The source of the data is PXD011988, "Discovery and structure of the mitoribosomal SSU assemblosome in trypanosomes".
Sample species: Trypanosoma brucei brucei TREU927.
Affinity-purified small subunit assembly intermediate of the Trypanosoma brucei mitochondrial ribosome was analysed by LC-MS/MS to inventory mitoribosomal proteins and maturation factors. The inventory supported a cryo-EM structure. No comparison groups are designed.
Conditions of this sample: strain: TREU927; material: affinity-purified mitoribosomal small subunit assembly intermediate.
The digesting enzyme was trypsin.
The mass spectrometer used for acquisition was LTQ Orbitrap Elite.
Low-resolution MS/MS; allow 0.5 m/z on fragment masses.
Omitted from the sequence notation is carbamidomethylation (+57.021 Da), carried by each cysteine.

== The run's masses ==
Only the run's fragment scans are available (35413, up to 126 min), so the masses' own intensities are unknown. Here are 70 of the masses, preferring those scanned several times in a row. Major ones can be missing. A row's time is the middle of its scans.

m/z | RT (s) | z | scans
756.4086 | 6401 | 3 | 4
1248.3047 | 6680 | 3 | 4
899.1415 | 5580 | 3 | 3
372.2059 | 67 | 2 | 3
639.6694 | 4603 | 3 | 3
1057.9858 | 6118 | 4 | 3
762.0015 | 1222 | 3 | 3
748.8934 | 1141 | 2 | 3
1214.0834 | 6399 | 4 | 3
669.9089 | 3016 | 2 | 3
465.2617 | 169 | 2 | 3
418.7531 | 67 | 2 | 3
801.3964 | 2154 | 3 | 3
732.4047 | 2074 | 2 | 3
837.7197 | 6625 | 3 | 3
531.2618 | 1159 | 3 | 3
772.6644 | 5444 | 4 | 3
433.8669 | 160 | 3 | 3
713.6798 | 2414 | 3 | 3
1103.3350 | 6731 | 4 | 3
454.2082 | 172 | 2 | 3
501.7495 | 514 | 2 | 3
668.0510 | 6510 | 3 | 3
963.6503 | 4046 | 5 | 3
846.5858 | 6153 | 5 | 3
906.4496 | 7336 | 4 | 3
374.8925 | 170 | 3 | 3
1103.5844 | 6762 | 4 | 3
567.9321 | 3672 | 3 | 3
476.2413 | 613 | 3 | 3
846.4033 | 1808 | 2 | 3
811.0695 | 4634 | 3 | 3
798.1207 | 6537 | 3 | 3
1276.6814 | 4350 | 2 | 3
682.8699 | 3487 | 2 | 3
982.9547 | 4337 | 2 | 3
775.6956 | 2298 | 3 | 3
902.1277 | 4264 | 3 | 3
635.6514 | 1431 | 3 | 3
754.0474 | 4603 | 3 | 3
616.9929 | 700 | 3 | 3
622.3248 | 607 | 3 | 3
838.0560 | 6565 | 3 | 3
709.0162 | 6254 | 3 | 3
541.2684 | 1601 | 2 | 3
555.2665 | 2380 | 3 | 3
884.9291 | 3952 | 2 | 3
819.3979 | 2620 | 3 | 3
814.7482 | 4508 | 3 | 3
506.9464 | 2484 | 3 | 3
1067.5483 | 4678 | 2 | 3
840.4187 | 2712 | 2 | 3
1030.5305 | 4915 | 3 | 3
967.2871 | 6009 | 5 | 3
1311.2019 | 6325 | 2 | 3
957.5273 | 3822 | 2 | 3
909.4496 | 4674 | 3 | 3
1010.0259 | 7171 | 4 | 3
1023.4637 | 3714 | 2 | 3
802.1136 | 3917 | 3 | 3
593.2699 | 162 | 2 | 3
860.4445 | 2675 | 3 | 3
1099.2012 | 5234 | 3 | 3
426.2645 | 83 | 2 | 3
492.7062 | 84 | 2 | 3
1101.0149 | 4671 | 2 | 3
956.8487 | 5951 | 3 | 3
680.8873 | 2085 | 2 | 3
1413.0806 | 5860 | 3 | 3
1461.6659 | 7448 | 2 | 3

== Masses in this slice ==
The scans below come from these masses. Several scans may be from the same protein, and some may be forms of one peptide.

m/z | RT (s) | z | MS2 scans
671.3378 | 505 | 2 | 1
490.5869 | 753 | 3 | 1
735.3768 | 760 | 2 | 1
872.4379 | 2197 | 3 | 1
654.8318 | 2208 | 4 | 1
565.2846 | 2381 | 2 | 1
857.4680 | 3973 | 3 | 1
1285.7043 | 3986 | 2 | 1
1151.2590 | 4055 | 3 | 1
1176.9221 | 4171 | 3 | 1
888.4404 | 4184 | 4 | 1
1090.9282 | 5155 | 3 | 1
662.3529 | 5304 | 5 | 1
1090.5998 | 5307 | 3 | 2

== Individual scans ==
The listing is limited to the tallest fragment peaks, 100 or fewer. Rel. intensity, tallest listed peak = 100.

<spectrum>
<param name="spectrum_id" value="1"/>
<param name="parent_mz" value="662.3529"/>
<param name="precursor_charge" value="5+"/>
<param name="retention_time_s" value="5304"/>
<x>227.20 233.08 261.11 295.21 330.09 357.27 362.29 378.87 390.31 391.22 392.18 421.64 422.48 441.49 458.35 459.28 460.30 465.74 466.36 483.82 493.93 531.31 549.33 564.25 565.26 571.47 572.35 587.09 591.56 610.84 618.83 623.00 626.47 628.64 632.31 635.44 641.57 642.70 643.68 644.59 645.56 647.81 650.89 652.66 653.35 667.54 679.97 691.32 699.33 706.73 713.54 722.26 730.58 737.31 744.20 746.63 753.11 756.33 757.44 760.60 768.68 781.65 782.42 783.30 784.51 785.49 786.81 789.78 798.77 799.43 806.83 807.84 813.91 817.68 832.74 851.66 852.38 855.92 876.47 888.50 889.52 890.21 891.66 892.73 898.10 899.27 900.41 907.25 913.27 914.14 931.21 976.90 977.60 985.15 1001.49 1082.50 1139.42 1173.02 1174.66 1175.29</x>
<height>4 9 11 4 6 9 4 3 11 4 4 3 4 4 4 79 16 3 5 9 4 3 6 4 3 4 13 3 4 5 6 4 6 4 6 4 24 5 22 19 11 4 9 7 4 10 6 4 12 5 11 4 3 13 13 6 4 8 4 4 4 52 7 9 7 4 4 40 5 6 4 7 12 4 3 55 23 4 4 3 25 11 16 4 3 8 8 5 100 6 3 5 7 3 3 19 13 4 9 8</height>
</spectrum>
Peak identities: none
Ranked matches: unknown

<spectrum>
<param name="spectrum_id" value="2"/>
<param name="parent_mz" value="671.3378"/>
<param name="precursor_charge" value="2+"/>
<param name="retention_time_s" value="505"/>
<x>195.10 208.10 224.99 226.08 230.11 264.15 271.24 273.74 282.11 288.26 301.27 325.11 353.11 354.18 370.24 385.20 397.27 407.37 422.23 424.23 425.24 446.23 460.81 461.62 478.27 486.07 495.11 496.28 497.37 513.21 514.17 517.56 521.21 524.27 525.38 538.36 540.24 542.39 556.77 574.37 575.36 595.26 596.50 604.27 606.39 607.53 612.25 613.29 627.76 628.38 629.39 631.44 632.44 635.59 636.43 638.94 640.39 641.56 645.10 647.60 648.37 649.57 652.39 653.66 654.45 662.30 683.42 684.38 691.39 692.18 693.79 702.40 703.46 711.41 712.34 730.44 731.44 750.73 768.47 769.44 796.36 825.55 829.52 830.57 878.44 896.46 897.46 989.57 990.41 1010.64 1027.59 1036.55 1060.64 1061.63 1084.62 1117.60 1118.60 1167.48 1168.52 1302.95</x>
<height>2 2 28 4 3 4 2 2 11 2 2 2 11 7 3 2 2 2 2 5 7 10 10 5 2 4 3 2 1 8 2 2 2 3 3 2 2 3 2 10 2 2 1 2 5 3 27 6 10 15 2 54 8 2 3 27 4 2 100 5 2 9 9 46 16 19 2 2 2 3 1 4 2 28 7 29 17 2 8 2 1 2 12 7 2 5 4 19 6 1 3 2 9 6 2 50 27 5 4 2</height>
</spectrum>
Peak identities: {"y2 +IR": 288.26, "y4 +SA": 446.23, "y6 +GA": 574.37, "y7 +G": 631.44, "y8 +V": 730.44, "y9 +V": 829.52, "y10 +C": 989.57, "y11 +A": 1060.64, "y12 +G": 1117.60, "y13++ +H": 627.76, "b2 +SH": 224.99, "b3 +G": 282.11, "b4 +A": 353.11, "b5 +C": 513.21, "b6 +V": 612.25, "b7 +V": 711.41, "b8 +G": 768.47, "b10 +GA": 896.46, "b13 +SAI": 1167.48, "b2-NH3": 208.10, "b3-H2O": 264.15, "b5-H2O": 495.11, "a4": 325.11, "precursor-H2O++": 662.30, "b5 13C": 514.17, "y6 13C": 575.36, "y7 13C": 632.44, "y8 13C": 731.44, "b8 13C": 769.44, "y9 13C": 830.57, "y10 13C": 990.41, "y11 13C": 1061.63, "y12 13C": 1118.60, "b13 13C": 1168.52}
Ranked matches:
1) SHGACVVGGASAIR [0.99]

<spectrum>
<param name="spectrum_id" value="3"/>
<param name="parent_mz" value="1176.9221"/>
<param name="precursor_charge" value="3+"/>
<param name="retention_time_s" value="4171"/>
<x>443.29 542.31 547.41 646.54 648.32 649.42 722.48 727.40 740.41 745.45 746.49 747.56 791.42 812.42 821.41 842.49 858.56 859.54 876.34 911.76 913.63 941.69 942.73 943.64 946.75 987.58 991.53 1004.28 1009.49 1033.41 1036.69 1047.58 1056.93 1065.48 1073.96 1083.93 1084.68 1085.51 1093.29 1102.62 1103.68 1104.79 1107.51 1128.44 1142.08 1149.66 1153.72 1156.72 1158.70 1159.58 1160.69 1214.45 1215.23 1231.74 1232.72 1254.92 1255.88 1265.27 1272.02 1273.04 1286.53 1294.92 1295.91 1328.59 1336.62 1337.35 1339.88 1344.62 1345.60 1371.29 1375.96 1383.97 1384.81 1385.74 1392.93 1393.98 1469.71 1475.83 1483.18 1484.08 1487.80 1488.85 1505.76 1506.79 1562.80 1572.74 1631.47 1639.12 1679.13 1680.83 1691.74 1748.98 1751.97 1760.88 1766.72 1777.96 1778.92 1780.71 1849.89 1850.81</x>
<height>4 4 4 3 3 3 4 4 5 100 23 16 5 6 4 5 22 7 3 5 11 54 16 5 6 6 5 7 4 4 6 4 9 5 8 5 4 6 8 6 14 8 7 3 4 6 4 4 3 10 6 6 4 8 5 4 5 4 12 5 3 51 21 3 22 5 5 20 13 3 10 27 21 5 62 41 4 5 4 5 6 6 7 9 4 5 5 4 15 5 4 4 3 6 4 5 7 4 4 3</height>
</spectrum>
Peak identities: {"y4": 547.41, "y5 +T": 648.32, "y6 +P": 745.45, "y7 +L": 858.56, "y8 +E": 987.58, "y9 +D": 1102.62, "y10 +E": 1231.74, "y14": 1777.96, "y18++": 1073.96, "y22++": 1294.92, "b7": 842.49, "b8 +V": 941.69, "b10 +PD": 1153.72, "b11 +T": 1254.92, "b15": 1680.83, "b16 +A": 1751.97, "b19++ +SWC": 1093.29, "b20++ +L": 1149.66, "b22++ +ED": 1272.02, "b23++ +E": 1336.62, "b24++ +L": 1392.93, "y12-NH3": 1487.80, "y14-NH3": 1760.88, "a8": 913.63, "y11 or y23++": 1344.62, "b12 or b24-H2O++": 1383.97, "y6 13C": 746.49, "y7 13C": 859.54, "b8 13C": 942.73, "y10 13C": 1232.72, "y12-NH3 13C": 1488.85, "y14 13C": 1778.92}
Ranked matches:
1) IRPNVVYVPDTEPTVASWCLEDELPTCIVR [0.99]

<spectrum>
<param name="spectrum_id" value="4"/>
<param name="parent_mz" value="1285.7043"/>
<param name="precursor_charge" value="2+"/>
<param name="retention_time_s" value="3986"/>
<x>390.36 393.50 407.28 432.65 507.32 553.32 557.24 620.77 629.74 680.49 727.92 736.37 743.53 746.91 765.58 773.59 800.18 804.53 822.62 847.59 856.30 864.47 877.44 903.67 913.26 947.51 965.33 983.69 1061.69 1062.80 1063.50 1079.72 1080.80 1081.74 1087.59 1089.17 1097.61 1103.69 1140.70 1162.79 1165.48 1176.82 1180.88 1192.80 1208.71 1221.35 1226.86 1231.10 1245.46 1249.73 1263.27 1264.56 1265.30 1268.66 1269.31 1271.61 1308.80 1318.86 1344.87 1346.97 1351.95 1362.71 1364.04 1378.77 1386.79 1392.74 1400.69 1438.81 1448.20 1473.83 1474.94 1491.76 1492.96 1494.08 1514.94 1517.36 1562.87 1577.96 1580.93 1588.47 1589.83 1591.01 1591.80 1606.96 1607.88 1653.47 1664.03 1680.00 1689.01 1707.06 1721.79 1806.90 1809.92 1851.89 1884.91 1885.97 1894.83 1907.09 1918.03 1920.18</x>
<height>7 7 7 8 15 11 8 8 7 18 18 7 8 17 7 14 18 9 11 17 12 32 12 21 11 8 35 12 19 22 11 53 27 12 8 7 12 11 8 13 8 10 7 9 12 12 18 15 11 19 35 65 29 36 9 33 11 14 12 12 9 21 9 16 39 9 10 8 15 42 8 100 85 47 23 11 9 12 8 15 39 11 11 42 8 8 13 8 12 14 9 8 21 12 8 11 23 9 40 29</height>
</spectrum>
Peak identities: {"y5": 553.32, "y8 +PTI": 864.47, "y9 +T": 965.33, "y11 +QV": 1192.80, "y13 +VA": 1362.71, "y14 +E": 1491.76, "y15 +D": 1606.96, "y17 +SL": 1806.90, "b10": 1079.72, "b11 +E": 1208.71, "b13 +VA": 1378.77, "b16 +QVT": 1707.06, "b4-NH3": 407.28, "b10-H2O": 1061.69, "b16-H2O": 1689.01, "a7": 736.37, "a11": 1180.88, "b10 13C": 1080.80, "y15 13C": 1607.88}
Ranked matches:
1) GRPIVLQSLDEVAQVTPTISFSGR [0.90]

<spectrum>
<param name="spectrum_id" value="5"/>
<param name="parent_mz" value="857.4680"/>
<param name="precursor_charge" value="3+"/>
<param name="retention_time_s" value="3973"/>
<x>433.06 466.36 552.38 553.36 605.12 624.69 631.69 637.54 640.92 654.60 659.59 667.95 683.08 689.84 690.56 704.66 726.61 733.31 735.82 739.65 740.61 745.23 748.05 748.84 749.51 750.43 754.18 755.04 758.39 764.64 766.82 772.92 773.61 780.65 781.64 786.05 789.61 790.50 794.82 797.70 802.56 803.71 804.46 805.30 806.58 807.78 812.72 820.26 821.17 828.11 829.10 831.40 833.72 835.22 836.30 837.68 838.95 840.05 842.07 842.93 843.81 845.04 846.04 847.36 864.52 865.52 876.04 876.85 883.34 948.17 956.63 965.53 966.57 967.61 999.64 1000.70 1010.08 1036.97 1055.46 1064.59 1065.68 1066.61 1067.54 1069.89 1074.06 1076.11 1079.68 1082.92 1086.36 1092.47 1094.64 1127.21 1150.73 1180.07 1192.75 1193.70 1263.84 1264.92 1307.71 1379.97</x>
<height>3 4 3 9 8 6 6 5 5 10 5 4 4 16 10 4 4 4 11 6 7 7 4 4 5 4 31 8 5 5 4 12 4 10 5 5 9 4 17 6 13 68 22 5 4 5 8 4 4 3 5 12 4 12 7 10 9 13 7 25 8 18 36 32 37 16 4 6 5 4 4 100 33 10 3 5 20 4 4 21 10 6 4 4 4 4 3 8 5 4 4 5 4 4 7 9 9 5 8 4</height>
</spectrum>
Same neutral mass as scan 4, at another charge and at about the same time. The peaks in common include that scan's b10, y5, y8, y9 and y11.
Peak identities: {"y4": 466.36, "y5 +S": 553.36, "y8 +PTI": 864.52, "y9 +T": 965.53, "y10 +V": 1064.59, "y11 +Q": 1192.75, "y12 +A": 1263.84, "b7": 764.64, "b10 +SLD": 1079.68, "b11++ +E": 605.12, "b12 +V": 1307.71, "b12++": 654.60, "b13++ +A": 689.84, "b14++ +Q": 754.18, "b15++ +V": 803.71, "y8-NH3": 847.36, "b16-H2O++": 845.04, "y8 13C": 865.52, "y9 13C": 966.57, "y10 13C": 1065.68, "y12 13C": 1264.92}
Ranked matches:
1) GRPIVLQSLDEVAQVTPTISFSGR [0.98]

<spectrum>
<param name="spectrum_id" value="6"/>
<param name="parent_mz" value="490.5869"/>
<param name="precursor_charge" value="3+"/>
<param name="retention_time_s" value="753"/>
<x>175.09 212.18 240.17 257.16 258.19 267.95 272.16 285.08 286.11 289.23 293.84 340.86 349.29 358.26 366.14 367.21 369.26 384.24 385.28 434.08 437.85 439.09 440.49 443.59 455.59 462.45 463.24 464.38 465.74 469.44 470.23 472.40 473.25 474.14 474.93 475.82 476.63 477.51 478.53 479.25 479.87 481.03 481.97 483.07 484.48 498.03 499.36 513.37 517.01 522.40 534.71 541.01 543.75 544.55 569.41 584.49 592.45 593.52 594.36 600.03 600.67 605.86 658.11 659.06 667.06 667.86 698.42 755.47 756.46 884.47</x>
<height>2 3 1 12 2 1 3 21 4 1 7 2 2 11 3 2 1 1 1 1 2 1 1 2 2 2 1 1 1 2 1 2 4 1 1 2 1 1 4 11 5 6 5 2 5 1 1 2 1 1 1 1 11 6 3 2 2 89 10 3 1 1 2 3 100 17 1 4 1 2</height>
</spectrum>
Peak identities: {"y2 +PR": 272.16, "y5++ +SAR": 293.84, "y6++ +E": 358.26, "y8++ +LE": 479.25, "y9++ +E": 543.75, "y10++ +V": 593.52, "y11++ +F": 667.06, "b2 +HF": 285.08, "b6": 755.47, "b10++": 600.03, "y6-H2O++": 349.29, "b3-H2O": 366.14, "a2 or b4++": 257.16, "b6 13C": 756.46}
Ranked matches:
1) HFVELEESARPR [0.99]

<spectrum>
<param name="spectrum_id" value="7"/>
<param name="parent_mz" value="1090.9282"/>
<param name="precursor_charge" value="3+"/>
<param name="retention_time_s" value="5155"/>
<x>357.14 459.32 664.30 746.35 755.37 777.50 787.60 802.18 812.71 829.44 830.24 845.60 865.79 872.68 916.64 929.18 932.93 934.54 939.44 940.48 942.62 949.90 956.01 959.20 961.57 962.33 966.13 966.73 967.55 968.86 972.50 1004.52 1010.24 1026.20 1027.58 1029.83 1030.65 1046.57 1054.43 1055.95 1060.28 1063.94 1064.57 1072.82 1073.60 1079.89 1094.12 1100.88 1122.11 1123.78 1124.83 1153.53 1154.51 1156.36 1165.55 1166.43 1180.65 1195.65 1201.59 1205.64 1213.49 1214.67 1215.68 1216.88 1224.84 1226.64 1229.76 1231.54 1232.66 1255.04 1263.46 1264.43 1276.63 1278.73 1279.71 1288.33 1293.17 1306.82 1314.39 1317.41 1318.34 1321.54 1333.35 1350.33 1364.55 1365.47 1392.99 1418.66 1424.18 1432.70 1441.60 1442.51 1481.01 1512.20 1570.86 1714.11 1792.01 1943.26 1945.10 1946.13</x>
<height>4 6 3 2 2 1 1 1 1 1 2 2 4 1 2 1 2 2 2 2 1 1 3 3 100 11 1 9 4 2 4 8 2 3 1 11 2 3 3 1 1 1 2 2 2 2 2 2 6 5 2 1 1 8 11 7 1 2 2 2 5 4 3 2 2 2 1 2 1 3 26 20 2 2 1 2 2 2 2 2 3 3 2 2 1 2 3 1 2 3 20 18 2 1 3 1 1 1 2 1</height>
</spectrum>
Peak identities: {"y4": 459.32, "y9": 966.73, "y10 +L": 1079.89, "y18++": 972.50, "y19++ +N": 1029.83, "y22++ +SAL": 1165.55, "y24++ +PV": 1263.46, "y27++ +GSD": 1392.99, "y28++ +P": 1441.60, "y28+++": 961.57, "y29+++ +E": 1004.52, "b7": 746.35, "b12": 1213.49, "y22-H2O++": 1156.36, "y9 13C": 967.55, "b12 13C": 1214.67}
Ranked matches:
1) IFEPGSDPVSALNSIAVEHN(deam)LLPLLALPSQK [0.70]

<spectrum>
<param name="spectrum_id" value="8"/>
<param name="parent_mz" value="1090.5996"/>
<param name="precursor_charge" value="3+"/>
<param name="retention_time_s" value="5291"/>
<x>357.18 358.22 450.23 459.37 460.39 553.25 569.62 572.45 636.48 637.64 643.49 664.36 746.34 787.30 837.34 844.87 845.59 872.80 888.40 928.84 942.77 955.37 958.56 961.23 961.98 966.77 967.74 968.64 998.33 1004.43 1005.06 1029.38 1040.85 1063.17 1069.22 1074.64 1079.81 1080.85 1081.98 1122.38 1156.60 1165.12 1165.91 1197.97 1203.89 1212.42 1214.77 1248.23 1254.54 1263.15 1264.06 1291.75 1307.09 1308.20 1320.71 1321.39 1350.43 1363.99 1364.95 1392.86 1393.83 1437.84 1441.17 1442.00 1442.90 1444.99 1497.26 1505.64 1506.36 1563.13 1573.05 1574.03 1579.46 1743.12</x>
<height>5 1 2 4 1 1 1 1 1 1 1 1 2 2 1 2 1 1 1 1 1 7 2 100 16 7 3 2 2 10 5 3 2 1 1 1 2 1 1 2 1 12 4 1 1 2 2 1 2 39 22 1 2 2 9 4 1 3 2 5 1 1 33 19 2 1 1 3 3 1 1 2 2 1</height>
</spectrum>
Peak identities: {"y4": 459.37, "y9": 966.77, "y10 +L": 1079.81, "y22++": 1165.12, "y24++ +PV": 1263.15, "y25++ +D": 1320.71, "y26++ +S": 1363.99, "y28++ +PG": 1441.17, "y28+++": 961.23, "y29++ +E": 1505.64, "b7": 746.34, "y4 13C": 460.39, "y9 13C": 967.74, "y10 13C": 1080.85}
Ranked matches:
1) IFEPGSDPVSALNSIAVEHNLLPLLALPSQK [0.99]

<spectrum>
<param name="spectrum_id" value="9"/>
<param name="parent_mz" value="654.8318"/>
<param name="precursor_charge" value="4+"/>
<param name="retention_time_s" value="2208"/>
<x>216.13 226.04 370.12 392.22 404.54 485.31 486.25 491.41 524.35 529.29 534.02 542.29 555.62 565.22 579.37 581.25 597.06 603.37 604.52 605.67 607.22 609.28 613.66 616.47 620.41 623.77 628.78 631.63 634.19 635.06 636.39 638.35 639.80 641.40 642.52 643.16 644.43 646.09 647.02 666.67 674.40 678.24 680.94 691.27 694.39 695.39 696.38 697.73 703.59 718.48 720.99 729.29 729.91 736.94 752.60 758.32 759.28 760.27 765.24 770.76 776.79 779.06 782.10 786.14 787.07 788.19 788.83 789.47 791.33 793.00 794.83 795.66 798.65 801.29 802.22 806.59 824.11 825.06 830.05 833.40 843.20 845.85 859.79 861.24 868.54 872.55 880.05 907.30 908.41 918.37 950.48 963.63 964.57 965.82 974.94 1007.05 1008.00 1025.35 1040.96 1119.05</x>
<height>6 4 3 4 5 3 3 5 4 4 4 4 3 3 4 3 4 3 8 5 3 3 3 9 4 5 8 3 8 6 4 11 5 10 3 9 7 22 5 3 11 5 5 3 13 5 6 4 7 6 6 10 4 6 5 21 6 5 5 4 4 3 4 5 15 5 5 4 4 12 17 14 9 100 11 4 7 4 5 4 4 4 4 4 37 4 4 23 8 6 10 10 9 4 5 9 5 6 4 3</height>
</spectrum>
Peak identities: {"y13++": 674.40, "y23+++": 758.32, "y24+++ +E": 801.29, "b2 +SQ": 216.13, "b20++": 1007.05, "y6 or y18-H2O+++": 604.52, "b19++ or y19++": 950.48}
Ranked matches:
1) SQEAEGDAAASHN(deam)HIGPLLILGSEAK [0.75]
2) SQEAEGDAAASHNHIGPLLILGSEAK selected as M+1 [0.05]

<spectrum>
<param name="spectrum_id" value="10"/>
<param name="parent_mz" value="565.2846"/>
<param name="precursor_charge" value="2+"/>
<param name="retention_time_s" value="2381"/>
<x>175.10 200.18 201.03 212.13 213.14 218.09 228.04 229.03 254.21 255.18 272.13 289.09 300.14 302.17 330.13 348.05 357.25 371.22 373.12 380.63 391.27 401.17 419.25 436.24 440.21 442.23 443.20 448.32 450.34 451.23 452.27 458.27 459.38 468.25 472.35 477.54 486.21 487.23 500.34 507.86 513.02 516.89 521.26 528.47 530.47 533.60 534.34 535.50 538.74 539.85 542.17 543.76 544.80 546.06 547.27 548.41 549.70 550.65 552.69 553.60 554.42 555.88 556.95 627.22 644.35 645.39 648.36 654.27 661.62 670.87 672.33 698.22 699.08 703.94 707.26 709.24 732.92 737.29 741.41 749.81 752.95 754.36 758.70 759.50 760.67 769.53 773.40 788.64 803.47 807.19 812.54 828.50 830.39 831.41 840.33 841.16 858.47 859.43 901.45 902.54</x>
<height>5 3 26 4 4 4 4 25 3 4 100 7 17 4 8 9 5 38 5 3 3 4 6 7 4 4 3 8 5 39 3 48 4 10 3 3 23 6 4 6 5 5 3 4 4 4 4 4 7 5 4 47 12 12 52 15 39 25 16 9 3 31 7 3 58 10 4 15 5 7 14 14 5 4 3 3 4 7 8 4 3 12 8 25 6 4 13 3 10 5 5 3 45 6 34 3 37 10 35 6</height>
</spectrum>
Peak identities: {"y1 +R": 175.10, "y3 +VP": 371.22, "y4 +S": 458.27, "y5 +W": 644.35, "y6 +E": 773.40, "y7 +G": 830.39, "y8 +A": 901.45, "y8++": 451.23, "b2 +DL": 229.03, "b3 +A": 300.14, "b4 +G": 357.25, "b5 +E": 486.21, "b6 +W": 672.33, "b8 +SV": 858.47, "y2-NH3": 255.18, "y4-H2O": 440.21, "b5-H2O": 468.25, "b6-H2O": 654.27, "b7-H2O": 741.41, "a2": 201.03, "y2 or a3": 272.13, "y4 13C": 459.38, "b5 13C": 487.23, "y5 13C": 645.39, "y7 13C": 831.41, "b8 13C": 859.43, "y8 13C": 902.54}
Ranked matches:
1) DLAGEWSVPR [0.99]

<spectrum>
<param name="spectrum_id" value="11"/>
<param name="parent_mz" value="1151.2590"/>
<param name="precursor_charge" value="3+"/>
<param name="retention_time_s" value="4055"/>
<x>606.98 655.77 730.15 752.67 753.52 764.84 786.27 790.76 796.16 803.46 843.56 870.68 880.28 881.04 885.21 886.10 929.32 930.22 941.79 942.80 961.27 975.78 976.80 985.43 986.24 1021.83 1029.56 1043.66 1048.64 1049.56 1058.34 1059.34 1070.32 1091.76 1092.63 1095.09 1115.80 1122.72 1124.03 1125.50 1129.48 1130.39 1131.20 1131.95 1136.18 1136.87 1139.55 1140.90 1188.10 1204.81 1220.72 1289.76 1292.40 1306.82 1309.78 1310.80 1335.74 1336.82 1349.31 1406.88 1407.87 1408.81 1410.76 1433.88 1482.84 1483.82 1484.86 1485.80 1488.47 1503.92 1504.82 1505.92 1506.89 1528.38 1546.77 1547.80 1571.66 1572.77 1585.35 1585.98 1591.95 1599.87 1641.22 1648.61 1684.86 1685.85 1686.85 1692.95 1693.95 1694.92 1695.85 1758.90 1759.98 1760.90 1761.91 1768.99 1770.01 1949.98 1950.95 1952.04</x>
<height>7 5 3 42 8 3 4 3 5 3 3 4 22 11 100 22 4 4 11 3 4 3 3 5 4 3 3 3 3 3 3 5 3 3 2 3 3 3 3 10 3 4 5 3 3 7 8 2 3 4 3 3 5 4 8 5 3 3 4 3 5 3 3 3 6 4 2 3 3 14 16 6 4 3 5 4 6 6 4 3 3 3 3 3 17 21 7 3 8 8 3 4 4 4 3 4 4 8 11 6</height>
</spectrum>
Peak identities: {"y8": 843.56, "y11 +ETF": 1220.72, "y13 +SV": 1406.88, "y14 +P": 1503.92, "y14++": 752.67, "y17 +PAS": 1758.90, "y17++": 880.28, "b14": 1335.74, "b17 +FPI": 1692.95, "y14-H2O": 1485.80, "y15-H2O": 1572.77, "y19-H2O": 1950.95, "b14 13C": 1336.82, "y17 13C": 1759.98, "y19-H2O 13C": 1952.04}
Ranked matches:
1) GLLSAELADGHAAEFPIPASPSVETFLGEGKPSR selected as M+1 [0.90]

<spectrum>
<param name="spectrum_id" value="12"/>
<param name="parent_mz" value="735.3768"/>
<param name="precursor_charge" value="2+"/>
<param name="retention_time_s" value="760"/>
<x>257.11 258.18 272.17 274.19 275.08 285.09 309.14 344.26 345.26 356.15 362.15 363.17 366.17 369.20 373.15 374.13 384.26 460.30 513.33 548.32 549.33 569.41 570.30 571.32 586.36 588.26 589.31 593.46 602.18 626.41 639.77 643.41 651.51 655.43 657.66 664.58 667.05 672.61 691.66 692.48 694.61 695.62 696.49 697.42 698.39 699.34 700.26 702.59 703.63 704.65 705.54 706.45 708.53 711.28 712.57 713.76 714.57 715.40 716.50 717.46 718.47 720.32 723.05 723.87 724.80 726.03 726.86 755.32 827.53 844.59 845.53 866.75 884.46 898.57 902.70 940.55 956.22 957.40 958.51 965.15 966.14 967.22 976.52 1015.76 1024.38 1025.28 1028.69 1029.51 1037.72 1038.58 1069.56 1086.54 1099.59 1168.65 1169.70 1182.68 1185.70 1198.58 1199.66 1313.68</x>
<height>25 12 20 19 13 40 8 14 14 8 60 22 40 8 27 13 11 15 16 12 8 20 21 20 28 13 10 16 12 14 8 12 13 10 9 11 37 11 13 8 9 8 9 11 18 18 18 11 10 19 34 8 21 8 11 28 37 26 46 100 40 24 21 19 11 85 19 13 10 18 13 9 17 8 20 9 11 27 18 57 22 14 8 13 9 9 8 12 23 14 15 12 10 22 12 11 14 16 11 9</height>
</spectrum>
The same neutral mass as scan 6, in a different charge state and at about the same time. The peaks in common include scan 6's b2, b6, y2, y10++ and y11++.
Peak identities: {"y2 +PR": 272.17, "y5 +SAR": 586.36, "y7 +EE": 844.59, "y8 +L": 957.40, "y9 +E": 1086.54, "y10 +V": 1185.70, "y10++": 593.46, "y11++ +F": 667.05, "b2 +HF": 285.09, "b3 +V": 384.26, "b4 +E": 513.33, "b5 +L": 626.41, "b6 +E": 755.32, "b7 +E": 884.46, "b10 +SAR": 1198.58, "b3-H2O": 366.17, "b9-H2O": 1024.38, "a2": 257.11, "a3": 356.15, "precursor-H2O++": 726.03, "y8 13C": 958.51, "b10 13C": 1199.66}
Ranked matches:
1) HFVELEESARPR [0.99]

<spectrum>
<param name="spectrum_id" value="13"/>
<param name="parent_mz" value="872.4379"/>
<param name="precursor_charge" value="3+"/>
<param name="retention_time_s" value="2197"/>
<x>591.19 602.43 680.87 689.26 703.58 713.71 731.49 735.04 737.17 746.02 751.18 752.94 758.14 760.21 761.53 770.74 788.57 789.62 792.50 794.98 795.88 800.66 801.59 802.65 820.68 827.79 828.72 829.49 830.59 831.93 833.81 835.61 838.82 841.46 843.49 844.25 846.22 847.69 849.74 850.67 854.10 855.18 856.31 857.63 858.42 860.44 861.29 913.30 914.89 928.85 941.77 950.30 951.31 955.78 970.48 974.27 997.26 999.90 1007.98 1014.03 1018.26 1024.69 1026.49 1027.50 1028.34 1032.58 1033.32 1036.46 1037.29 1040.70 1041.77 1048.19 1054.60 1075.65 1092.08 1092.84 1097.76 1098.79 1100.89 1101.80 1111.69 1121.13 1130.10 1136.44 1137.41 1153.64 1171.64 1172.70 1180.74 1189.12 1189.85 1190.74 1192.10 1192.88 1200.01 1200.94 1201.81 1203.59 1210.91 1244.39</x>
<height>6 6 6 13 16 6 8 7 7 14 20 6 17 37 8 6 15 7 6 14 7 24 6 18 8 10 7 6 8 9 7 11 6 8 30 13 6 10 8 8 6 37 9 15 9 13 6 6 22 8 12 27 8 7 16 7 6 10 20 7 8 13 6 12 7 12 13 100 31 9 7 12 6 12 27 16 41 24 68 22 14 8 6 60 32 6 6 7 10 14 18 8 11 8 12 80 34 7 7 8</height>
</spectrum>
Peak identities: {"y8": 830.59, "y10 +PL": 1040.70, "y11 +G": 1097.76, "y14++ +NHI": 731.49, "y16++ +SH": 843.49, "y18++ +AA": 914.89, "y21++ +GDA": 1036.46, "y22++ +E": 1100.89, "y24++ +EA": 1200.94, "b14++": 703.58, "b15++ +I": 760.21, "b16++ +G": 788.57, "y19++ or b19++": 950.30, "y23++ or b12-H2O": 1136.44, "y10 13C": 1041.77, "y11 13C": 1098.79}
Ranked matches:
1) SQEAEGDAAASHNHIGPLLILGSEAK [0.99]

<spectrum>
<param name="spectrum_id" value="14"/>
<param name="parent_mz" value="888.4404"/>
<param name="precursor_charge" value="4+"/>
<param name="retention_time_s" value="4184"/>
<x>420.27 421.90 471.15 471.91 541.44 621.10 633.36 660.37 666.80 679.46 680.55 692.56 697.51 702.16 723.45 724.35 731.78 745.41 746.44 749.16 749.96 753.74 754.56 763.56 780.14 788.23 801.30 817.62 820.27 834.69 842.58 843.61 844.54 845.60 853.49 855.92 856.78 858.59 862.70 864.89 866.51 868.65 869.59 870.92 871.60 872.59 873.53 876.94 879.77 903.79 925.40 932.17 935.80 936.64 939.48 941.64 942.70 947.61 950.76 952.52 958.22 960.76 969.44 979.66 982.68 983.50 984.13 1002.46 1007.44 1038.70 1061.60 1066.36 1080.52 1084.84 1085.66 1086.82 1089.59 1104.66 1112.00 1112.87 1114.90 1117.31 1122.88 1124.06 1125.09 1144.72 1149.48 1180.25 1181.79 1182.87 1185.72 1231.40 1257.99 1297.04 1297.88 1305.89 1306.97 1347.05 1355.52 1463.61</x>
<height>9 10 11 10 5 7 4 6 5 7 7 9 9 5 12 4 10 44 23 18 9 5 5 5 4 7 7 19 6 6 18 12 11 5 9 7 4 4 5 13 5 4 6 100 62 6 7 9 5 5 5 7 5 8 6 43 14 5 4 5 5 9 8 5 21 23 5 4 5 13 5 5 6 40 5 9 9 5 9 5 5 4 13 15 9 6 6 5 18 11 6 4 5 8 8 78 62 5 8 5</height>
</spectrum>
Peak identities: {"y6": 745.41, "y7 +L": 858.59, "y18++": 1084.84, "y22++": 1305.89, "b6": 679.46, "b7 +Y": 842.58, "b7++": 421.90, "b8 +V": 941.64, "b9 +P": 1038.70, "b12++ +DTE": 692.56, "b16++": 876.94, "y6 13C": 746.44, "b7 13C": 843.61, "b8 13C": 942.70}
Ranked matches:
1) IRPNVVYVPDTEPTVASWCLEDELPTCIVR + a sodium ion in place of a proton (+21.982 Da) (site open) [0.40]

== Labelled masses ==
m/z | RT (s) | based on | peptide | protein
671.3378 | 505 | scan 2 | SHGACVVGGASAIR | Tb08.30K1.330
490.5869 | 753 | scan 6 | HFVELEESARPR | Tb08.30K1.330
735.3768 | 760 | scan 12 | HFVELEESARPR | Tb08.30K1.330
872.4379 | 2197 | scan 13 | SQEAEGDAAASHNHIGPLLILGSEAK | Tb08.30K1.330
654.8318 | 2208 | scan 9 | SQEAEGDAAASHN(deam)HIGPLLILGSEAK (uncertain) | Tb08.30K1.330, if the peptide is right
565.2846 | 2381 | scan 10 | DLAGEWSVPR | Tb08.30K1.330
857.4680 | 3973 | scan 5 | GRPIVLQSLDEVAQVTPTISFSGR | Tb08.30K1.330
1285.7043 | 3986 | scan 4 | GRPIVLQSLDEVAQVTPTISFSGR | Tb08.30K1.330
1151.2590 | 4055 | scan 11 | GLLSAELADGHAAEFPIPASPSVETFLGEGKPSR selected as M+1 | Tb08.30K1.330
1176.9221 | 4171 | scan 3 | IRPNVVYVPDTEPTVASWCLEDELPTCIVR | Tb08.30K1.330
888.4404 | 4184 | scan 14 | IRPNVVYVPDTEPTVASWCLEDELPTCIVR, carrying a sodium ion in place of a proton (+21.982 Da) at an undetermined site (only a guess) | Tb08.30K1.330, if the peptide is right
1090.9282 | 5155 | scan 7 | IFEPGSDPVSALNSIAVEHN(deam)LLPLLALPSQK (uncertain) | Tb08.30K1.330, if the peptide is right
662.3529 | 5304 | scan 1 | unlabelled | -
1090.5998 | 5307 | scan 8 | IFEPGSDPVSALNSIAVEHNLLPLLALPSQK | Tb08.30K1.330

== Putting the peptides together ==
- Scans 2, 3, 4, 5, 6, 8, 10, 11, 12 and 13: 8 peptides of tRNA/rRNA methyltransferase SpoU type domain-containing protein (Tb08.30K1.330, Q57TV7). These scans cover residues 37-60, 78-91, 99-128, 137-170, 229-259, 279-304, 308-317 and 352-363 of its 373 residues. Scans 7, 9 and 14 may belong here too.